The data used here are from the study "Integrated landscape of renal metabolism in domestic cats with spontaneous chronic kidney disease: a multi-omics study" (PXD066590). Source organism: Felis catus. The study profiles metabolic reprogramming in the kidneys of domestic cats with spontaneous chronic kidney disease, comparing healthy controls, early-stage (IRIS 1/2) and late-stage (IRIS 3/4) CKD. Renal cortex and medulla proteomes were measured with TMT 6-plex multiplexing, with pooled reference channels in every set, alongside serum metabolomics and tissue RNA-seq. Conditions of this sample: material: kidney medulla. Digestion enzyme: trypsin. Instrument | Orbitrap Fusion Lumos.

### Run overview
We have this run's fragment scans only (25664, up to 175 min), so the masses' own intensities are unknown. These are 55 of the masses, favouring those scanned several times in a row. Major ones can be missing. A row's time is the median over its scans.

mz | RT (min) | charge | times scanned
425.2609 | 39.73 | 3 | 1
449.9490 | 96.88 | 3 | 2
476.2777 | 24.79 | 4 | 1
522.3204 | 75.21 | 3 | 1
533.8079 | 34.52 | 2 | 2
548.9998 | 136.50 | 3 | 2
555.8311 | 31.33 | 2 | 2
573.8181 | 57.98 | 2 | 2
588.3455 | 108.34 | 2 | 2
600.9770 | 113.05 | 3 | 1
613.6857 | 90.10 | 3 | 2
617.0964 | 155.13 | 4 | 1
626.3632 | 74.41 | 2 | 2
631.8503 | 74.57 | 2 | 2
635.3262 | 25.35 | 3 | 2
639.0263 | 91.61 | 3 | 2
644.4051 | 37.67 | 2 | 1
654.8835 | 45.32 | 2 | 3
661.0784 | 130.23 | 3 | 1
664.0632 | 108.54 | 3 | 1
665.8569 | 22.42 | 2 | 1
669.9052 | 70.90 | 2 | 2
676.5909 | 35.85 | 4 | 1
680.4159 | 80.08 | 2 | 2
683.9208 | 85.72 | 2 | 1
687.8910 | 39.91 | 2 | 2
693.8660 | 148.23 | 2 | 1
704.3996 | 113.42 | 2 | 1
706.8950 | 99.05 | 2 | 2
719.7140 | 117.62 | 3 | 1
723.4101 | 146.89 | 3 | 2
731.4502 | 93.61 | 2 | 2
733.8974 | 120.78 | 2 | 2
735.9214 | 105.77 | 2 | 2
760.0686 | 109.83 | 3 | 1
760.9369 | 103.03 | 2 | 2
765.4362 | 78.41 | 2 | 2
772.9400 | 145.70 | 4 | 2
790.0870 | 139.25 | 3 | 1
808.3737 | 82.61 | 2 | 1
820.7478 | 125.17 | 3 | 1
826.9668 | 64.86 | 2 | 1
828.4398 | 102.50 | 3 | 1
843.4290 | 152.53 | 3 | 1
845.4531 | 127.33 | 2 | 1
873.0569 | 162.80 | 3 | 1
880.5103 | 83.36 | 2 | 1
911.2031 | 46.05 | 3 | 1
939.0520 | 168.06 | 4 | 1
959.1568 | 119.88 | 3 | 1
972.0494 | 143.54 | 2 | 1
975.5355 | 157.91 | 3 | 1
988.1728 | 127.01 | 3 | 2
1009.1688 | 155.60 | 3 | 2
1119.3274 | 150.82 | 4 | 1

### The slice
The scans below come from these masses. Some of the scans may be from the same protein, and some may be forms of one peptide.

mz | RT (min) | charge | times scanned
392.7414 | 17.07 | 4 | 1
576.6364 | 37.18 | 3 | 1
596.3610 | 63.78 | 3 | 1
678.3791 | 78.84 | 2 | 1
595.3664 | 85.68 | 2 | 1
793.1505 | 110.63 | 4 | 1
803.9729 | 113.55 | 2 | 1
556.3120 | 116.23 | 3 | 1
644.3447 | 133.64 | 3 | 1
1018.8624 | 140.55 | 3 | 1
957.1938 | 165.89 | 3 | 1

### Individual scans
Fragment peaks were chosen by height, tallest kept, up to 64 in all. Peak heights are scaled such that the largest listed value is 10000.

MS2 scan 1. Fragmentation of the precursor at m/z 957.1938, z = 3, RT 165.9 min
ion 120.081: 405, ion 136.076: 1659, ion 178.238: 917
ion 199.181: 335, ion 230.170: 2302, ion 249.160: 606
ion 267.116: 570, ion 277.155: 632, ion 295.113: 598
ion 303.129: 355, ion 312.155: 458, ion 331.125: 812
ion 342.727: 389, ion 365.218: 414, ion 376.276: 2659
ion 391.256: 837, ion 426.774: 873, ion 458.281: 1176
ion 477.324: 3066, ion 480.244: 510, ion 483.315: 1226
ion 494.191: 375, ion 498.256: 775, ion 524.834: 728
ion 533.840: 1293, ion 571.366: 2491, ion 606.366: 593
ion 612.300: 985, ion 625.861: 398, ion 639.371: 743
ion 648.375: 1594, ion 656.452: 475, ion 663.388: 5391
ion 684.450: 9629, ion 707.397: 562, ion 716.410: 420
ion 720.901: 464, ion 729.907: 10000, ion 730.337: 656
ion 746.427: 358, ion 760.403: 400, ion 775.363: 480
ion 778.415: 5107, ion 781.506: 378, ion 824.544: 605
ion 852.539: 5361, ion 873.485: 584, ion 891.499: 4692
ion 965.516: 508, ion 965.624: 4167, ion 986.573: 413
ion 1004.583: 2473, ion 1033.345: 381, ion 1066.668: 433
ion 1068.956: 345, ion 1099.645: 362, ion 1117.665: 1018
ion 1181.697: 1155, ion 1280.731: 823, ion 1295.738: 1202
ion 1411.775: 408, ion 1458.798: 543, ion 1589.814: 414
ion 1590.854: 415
Fragment assignments: 376.28 is y1 +K[TMT6plex], 477.32 is y2 +T, 606.37 is y3 +E, 663.39 is y4 +G, 778.42 is y5 +D, 891.50 is y6 +I, 1004.58 is y7 +I, 1117.67 is y8 +L, 1280.73 is y9 +Y, 1411.78 is y10 +M, 458.28 is b2 +[TMT6plex]-VE, 571.37 is b3 +L, 684.45 is b4 +L, 781.51 is b5 +P, 852.54 is b6 +A, 965.62 is b7 +L, 1066.67 is b8 +T, 1181.70 is b9 +D, 1295.74 is b10 +N, 1458.80 is b11 +Y, 760.40 is y5-H2O, 873.49 is y6-H2O, 986.57 is y7-H2O, 656.45 is a4, 824.54 is a6, 249.16 is int. YL-CO, 267.12 is int. YM-CO, 277.16 is int. YL, 295.11 is int. YM, 331.13 is int. TDN, 494.19 is int. TDNY, 498.26 is int. PALTD, 612.30 is int. PALTDN, 136.08 is immonium Y, 230.17 is tag ion
Ranked matches:
- [TMT6plex]-VELLPALTDNYMYLIIDGETK[TMT6plex] (99%)

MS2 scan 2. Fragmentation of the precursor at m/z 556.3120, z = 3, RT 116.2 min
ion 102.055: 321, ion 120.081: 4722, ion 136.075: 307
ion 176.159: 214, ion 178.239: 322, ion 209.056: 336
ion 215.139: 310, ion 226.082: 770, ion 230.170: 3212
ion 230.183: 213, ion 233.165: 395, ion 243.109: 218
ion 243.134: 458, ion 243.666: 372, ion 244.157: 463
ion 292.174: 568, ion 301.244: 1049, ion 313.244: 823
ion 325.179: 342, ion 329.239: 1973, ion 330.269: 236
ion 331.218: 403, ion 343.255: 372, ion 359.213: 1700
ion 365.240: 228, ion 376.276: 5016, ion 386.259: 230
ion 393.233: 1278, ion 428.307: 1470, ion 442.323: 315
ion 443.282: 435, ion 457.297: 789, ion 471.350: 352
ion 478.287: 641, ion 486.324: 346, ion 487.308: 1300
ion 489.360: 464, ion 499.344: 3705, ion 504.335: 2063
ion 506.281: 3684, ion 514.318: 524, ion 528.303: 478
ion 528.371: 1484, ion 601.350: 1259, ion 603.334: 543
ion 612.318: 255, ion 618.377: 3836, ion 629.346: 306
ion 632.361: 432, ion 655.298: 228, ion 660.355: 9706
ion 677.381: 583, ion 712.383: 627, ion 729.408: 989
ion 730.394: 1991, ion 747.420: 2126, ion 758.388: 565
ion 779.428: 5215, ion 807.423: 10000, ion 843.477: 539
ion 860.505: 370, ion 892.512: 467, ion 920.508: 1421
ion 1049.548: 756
Fragment assignments: 376.28 is y1 +K[TMT6plex], 504.34 is y2 +Q, 618.38 is y3 +N, 747.42 is y4 +E, 860.51 is y5 +L, 359.21 is b1 +[TMT6plex]-E, 506.28 is b2 +F, 603.33 is b3 +P, 660.36 is b4 +G, 807.42 is b5 +F, 920.51 is b6 +L, 1049.55 is b7 +E, 486.32 is y2-H2O, 487.31 is y2-NH3, 244.16 is y2-NH3^2, 601.35 is y3-NH3, 729.41 is y4-H2O, 730.39 is y4-NH3, 843.48 is y5-NH3, 331.22 is a1, 478.29 is a2, 632.36 is a4, 779.43 is a5, 892.51 is a6, 215.14 is int. LE-CO, 243.11 is int. NQ, 243.13 is int. LE, 102.06 is immonium E, 120.08 is immonium F, 230.17 is tag ion
Ranked matches:
- [TMT6plex]-EFPGFLENQK[TMT6plex] (99%)

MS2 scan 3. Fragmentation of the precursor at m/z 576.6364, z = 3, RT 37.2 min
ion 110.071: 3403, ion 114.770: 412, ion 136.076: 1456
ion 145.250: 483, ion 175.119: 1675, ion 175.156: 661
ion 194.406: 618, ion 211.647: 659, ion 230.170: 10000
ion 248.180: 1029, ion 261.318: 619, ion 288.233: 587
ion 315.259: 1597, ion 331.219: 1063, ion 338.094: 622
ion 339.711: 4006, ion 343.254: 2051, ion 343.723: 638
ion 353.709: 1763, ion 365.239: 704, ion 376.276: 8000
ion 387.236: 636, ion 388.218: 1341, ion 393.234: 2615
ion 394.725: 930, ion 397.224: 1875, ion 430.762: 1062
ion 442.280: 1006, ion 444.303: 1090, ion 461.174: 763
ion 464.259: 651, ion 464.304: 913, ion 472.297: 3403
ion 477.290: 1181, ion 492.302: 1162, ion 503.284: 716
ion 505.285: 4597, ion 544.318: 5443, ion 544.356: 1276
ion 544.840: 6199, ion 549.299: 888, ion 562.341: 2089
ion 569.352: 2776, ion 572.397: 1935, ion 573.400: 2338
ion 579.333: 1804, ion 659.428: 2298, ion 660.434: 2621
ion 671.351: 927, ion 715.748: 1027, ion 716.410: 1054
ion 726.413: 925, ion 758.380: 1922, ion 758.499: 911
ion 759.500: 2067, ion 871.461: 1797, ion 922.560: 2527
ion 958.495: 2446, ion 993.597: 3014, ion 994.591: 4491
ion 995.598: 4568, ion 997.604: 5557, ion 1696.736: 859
Fragment assignments: 175.12 is y1 +R, 343.25 is b1 +[TMT6plex]-L, 472.30 is b2 +E, 569.35 is b3 +P, 353.71 is b4^2 +H, 397.22 is b5^2 +S, 442.28 is y4-CH4SO, 671.35 is y6-CH4SO, 758.38 is y7-CH4SO, 871.46 is y8-CH4SO, 958.50 is y9-CH4SO, 388.22 is b5-H2O^2, 315.26 is a1, 444.30 is a2, 110.07 is immonium H, 230.17 is tag ion
Ranked matches:
- [TMT6plex]-LEPHSLSNDALM[Oxidation]R (98%)

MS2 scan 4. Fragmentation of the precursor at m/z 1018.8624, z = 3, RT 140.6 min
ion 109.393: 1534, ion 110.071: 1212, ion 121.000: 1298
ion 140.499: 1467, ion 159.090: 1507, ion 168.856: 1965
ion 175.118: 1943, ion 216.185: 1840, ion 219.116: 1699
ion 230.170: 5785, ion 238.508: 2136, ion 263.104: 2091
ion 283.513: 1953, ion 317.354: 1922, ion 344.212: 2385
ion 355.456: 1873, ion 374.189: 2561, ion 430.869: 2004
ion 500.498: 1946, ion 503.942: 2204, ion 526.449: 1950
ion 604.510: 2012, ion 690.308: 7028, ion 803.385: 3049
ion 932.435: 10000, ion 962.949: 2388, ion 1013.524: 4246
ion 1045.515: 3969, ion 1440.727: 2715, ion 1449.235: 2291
Fragment assignments: 175.12 is y1 +R, 690.31 is b4, 803.39 is b5 +L, 932.44 is b6 +E, 1045.52 is b7 +L, 1440.73 is b21^2, 230.17 is tag ion
Ranked matches:
- [TMT6plex]-GQC[Carbamidomethyl]DLELINVC[Carbamidomethyl]NENSLFK[TMT6plex]SLSR (60%)

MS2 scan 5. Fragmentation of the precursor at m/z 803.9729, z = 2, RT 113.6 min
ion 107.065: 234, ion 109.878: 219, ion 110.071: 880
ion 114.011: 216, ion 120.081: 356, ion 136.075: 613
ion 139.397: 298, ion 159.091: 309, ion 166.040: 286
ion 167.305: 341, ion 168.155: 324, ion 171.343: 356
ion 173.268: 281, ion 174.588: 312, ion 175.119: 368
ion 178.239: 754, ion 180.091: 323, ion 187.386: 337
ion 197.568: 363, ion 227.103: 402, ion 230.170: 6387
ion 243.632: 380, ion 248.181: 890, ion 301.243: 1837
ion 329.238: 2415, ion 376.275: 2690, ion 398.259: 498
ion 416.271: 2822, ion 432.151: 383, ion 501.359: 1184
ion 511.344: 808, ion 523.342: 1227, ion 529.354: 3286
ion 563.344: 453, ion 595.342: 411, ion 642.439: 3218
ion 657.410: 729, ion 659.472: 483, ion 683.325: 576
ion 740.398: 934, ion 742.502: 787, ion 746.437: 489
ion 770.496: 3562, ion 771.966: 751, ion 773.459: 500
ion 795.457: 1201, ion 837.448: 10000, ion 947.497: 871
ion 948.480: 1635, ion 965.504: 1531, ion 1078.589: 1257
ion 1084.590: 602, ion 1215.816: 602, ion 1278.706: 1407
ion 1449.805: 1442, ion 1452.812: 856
Fragment assignments: 376.28 is y1 +K[TMT6plex], 523.34 is y2 +F, 740.40 is y4 +GC[Carbamidomethyl], 837.45 is y5 +P, 965.50 is y6 +Q, 1078.59 is y7 +I, 1278.71 is y9 +SI, 329.24 is b1 +[TMT6plex]-V, 416.27 is b2 +S, 529.35 is b3 +I, 642.44 is b4 +I, 770.50 is b5 +Q, 948.48 is y6-NH3, 398.26 is b2-H2O, 511.34 is b3-H2O, 301.24 is a1, 501.36 is a3, 742.50 is a5, 795.46 is p-NH3^2, 120.08 is immonium F, 230.17 is tag ion
Ranked matches:
- [TMT6plex]-VSIIQPGC[Carbamidomethyl]FK[TMT6plex] (99%)

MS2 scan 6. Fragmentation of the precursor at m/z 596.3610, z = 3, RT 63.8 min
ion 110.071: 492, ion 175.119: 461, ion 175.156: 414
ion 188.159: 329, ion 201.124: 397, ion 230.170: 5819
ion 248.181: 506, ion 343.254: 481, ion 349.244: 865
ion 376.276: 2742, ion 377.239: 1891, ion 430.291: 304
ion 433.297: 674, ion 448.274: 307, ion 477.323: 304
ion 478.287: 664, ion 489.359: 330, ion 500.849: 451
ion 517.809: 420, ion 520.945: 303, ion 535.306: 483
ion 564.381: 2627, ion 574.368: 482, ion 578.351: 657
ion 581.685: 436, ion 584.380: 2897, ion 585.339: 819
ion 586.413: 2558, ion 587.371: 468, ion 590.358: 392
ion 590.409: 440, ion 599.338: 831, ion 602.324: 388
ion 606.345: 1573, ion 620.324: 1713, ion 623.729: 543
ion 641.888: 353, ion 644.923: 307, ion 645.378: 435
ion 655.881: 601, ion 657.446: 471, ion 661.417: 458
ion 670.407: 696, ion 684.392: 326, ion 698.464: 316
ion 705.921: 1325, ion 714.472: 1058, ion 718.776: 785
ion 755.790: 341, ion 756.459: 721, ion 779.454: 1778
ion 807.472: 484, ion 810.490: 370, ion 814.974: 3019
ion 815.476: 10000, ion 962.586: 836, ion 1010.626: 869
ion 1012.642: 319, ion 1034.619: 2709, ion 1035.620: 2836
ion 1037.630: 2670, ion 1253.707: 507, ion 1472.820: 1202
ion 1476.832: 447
Fragment assignments: 376.28 is y1 +K[TMT6plex], 477.32 is y2 +T, 590.41 is y3 +L, 810.49 is y5 +GY, 584.38 is y6^2 +K[TMT6plex], 641.89 is y7^2 +D, 670.41 is y8^2 +G, 705.92 is y9^2 +A, 377.24 is b1 +[TMT6plex]-F, 448.27 is b2 +A, 620.32 is b4 +GD, 517.81 is b6^2 +K[TMT6plex]G, 599.34 is b7^2 +Y, 655.88 is b8^2 +L, 349.24 is a1, 590.36 is p-H2O^3, 578.35 is int. K[TMT6plex]GY, 230.17 is tag ion
Ranked matches:
- [TMT6plex]-FAGDK[TMT6plex]GYLTK[TMT6plex] (99%)
Further peaks fit a co-eluting peptide: [TMT6plex]-FTGAPLK[TMT6plex] (2+, m/z 596.38): 478.29 is b2, 489.36 is y2, 535.31 is b3, 586.41 is y3, 606.35 is b4, 657.45 is y4, 714.47 is y5

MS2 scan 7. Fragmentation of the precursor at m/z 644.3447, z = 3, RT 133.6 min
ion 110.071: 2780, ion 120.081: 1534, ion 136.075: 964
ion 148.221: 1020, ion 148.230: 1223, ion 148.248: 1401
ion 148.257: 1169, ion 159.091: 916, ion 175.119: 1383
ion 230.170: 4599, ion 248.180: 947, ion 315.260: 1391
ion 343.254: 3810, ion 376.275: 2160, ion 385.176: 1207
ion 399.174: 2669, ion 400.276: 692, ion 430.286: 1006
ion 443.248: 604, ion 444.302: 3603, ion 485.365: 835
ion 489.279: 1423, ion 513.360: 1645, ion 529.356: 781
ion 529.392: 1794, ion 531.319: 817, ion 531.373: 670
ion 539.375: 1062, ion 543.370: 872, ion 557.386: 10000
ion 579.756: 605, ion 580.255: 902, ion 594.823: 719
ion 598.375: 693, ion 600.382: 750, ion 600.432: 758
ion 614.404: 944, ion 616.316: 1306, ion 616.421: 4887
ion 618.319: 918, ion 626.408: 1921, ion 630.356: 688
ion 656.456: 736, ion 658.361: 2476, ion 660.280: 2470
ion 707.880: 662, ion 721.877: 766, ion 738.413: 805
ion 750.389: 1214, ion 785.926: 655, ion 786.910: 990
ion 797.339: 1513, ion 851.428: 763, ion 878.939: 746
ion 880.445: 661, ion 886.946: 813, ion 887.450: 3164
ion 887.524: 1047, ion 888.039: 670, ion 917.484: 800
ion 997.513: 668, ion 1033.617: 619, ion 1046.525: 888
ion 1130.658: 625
Fragment assignments: 175.12 is y1 +R, 489.28 is y5, 618.32 is y6 +E, 917.48 is y8 +WI, 1046.53 is y9 +E, 658.36 is y11^2 +LR, 786.91 is y13^2 +QE, 616.32 is b3 +[TMT6plex]-EQE, 721.88 is b9^2, 750.39 is b10^2 +G, 997.51 is b6-NH3, 159.09 is immonium W, 230.17 is tag ion
Ranked matches:
- [TMT6plex]-EQELREWIEGVTGR (99%)

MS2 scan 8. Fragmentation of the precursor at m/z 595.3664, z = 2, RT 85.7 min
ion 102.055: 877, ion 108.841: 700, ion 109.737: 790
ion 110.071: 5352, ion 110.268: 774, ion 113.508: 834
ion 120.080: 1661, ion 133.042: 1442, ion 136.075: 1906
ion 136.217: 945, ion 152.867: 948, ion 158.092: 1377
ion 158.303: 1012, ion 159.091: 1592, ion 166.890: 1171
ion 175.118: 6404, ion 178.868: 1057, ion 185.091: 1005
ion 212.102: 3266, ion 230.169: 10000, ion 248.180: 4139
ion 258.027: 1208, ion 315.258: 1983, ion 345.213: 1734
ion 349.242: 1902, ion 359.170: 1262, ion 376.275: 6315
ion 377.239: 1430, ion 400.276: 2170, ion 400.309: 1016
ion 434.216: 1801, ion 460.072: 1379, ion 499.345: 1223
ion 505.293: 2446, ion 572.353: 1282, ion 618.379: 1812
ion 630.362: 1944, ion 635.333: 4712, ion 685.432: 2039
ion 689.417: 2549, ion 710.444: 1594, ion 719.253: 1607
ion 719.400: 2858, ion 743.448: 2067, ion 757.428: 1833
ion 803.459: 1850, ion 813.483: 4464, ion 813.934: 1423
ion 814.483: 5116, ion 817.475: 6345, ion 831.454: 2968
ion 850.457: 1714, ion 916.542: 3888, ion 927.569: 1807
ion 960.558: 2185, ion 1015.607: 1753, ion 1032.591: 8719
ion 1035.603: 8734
Fragment assignments: 175.12 is y1 +R, 572.35 is y5, 685.43 is y6 +I, 813.48 is y7 +Q, 377.24 is b1 +[TMT6plex]-F, 505.29 is b2 +Q, 618.38 is b3 +I, 689.42 is b4 +A, 817.48 is b5 +Q, 916.54 is b6 +V, 1015.61 is b7 +V, 158.09 is y1-NH3, 349.24 is a1, 120.08 is immonium F, 230.17 is tag ion
Ranked matches:
- [TMT6plex]-FQIAQVVR (99%)

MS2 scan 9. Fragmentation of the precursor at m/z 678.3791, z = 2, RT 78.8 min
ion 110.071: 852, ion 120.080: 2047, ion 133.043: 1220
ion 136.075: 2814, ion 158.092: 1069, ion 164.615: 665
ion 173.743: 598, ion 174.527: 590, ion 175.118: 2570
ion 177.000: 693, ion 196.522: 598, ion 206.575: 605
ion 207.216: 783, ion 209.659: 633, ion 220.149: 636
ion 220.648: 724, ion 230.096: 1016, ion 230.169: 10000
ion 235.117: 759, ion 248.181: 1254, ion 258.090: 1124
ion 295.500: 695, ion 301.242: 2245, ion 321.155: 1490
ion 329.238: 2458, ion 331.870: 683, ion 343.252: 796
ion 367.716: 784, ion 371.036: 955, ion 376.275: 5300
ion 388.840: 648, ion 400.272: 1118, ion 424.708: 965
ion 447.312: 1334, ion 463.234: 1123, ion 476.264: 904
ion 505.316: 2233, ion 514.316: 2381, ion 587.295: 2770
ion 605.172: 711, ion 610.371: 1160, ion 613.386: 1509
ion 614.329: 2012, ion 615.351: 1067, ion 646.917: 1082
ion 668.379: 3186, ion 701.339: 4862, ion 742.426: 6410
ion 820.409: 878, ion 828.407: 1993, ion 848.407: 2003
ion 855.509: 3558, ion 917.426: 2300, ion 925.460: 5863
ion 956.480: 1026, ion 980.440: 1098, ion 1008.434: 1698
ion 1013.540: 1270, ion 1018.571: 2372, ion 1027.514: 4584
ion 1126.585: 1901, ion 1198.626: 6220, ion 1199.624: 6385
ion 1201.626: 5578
Fragment assignments: 175.12 is y1 +R, 614.33 is y4 +LYY, 956.48 is y7 +NVE, 1027.51 is y8 +A, 329.24 is b1 +[TMT6plex]-V, 400.27 is b2 +A, 514.32 is b3 +N, 613.39 is b4 +V, 742.43 is b5 +E, 855.51 is b6 +L, 1018.57 is b7 +Y, 158.09 is y1-NH3, 321.16 is y2-NH3, 301.24 is a1, 136.08 is immonium Y, 230.17 is tag ion
Ranked matches:
- [TMT6plex]-VANVELYYR (99%)

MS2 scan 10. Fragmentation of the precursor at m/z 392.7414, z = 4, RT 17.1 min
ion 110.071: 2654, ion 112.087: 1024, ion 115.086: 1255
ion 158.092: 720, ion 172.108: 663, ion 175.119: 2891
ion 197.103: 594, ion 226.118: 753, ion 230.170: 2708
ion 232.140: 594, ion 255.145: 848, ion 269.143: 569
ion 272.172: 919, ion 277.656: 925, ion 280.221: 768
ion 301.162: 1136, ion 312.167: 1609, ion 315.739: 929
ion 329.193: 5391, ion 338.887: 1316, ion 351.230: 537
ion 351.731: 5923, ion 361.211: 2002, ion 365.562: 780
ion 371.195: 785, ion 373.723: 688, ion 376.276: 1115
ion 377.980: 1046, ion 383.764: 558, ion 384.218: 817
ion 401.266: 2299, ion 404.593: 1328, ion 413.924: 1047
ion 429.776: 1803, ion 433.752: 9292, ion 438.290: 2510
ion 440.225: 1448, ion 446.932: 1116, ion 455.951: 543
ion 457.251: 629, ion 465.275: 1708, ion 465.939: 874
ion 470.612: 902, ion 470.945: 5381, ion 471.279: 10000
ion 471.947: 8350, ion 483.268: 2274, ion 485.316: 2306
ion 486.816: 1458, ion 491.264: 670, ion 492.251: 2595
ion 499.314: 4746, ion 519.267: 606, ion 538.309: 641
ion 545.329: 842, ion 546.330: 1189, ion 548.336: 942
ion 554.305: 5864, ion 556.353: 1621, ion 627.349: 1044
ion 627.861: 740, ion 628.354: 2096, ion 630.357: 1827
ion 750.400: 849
Fragment assignments: 175.12 is y1 +R, 232.14 is y2 +G, 329.19 is y3 +P, 457.25 is y4 +Q, 554.31 is y5 +P, 277.66 is y5^2, 384.22 is y7^2 +GR, 433.75 is y8^2 +V, 491.26 is y9^2 +D, 351.73 is b2^2 +[TMT6plex]-K[TMT6plex]D, 401.27 is b3^2 +V, 429.78 is b4^2 +G, 338.89 is b5^3 +R, 556.35 is b6^2 +P, 413.92 is b7^3 +Q, 158.09 is y1-NH3, 312.17 is y3-NH3, 440.23 is y4-NH3, 269.14 is y5-NH3^2, 750.40 is y7-NH3, 499.31 is b5-NH3^2, 226.12 is int. PQ, 112.09 is immonium R-NH3, 230.17 is tag ion
Ranked matches:
- [TMT6plex]-K[TMT6plex]DVGRPQPGR (99%)

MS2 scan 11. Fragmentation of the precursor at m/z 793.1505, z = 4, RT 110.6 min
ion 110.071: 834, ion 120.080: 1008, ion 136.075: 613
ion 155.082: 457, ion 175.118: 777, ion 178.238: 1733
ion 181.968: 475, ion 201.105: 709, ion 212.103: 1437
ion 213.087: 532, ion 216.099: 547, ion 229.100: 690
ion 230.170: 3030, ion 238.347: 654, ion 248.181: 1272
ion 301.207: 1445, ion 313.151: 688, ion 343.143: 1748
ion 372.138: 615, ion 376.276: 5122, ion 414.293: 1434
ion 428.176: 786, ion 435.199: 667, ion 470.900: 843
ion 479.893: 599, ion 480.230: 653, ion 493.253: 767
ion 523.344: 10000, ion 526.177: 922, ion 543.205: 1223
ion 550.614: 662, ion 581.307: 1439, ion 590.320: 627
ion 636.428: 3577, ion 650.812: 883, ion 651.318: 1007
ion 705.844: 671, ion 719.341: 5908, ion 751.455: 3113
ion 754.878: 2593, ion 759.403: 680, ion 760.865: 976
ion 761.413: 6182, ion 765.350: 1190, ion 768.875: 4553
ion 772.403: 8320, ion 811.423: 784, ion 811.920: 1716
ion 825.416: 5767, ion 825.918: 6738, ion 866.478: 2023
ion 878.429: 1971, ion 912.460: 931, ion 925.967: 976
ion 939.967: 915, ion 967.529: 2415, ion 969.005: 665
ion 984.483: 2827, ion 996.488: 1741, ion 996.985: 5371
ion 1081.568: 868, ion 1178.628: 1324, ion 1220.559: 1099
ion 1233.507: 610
Fragment assignments: 376.28 is y1 +K[TMT6plex], 523.34 is y2 +F, 636.43 is y3 +L, 751.46 is y4 +D, 866.48 is y5 +D, 967.53 is y6 +T, 1081.57 is y7 +N, 1178.63 is y8 +P, 301.21 is b1 +[TMT6plex]-A, 414.29 is b2 +L, 772.40 is b5 +END, 984.48 is b7 +PD, 650.81 is b9^2 +C[Carbamidomethyl]R, 719.34 is b10^2 +H, 479.89 is b10^3, 768.88 is b11^2 +V, 825.42 is b12^2 +I, 550.61 is b12^3, 996.49 is b15^2 +PMN, 581.31 is y8-NH3^2, 201.11 is int. PM-CO, 212.10 is int. NP, 213.09 is int. DP, 216.10 is int. NT, 229.10 is int. PM, 313.15 is int. PNT, 343.14 is int. PMN, 428.18 is int. PNTD, 543.21 is int. PNTDD, 765.35 is int. PDC[Carbamidomethyl]RHV, 110.07 is immonium H, 120.08 is immonium F, 230.17 is tag ion, 480.23 is b10^3 isotope, 651.32 is b9^2 isotope, 825.92 is b12^2 isotope
Ranked matches:
- [TMT6plex]-ALENDPDC[Carbamidomethyl]RHVIPMNPNTDDLFK[TMT6plex] (99%)

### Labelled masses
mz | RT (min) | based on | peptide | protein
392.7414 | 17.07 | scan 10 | [TMT6plex]-K[TMT6plex]DVGRPQPGR | TAGLN2
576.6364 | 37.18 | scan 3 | [TMT6plex]-LEPHSLSNDALM[Oxidation]R | DIABLO
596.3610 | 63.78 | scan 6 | [TMT6plex]-FAGDK[TMT6plex]GYLTK[TMT6plex] | Protein S100-A10 (A0ABI7ZF33)
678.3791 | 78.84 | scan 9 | [TMT6plex]-VANVELYYR | CLTC
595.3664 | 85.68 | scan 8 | [TMT6plex]-FQIAQVVR | NT5C3A
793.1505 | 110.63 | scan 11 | [TMT6plex]-ALENDPDC[Carbamidomethyl]RHVIPMNPNTDDLFK[TMT6plex] | PLS3
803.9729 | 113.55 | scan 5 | [TMT6plex]-VSIIQPGC[Carbamidomethyl]FK[TMT6plex] | HSD11B2
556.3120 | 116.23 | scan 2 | [TMT6plex]-EFPGFLENQK[TMT6plex] | Protein S100-A10 (A0ABI7ZF33)
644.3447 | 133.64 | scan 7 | [TMT6plex]-EQELREWIEGVTGR | CNN1
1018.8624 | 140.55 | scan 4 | [TMT6plex]-GQC[Carbamidomethyl]DLELINVC[Carbamidomethyl]NENSLFK[TMT6plex]SLSR (uncertain) | CLTC, if the peptide is right
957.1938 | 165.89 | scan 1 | [TMT6plex]-VELLPALTDNYMYLIIDGETK[TMT6plex] | IGFALS

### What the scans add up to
- Scans 2 and 6: 2 peptides of Protein S100-A10 (A0ABI7ZF33). These scans cover residues 118-127 and 137-146 of its 196 residues.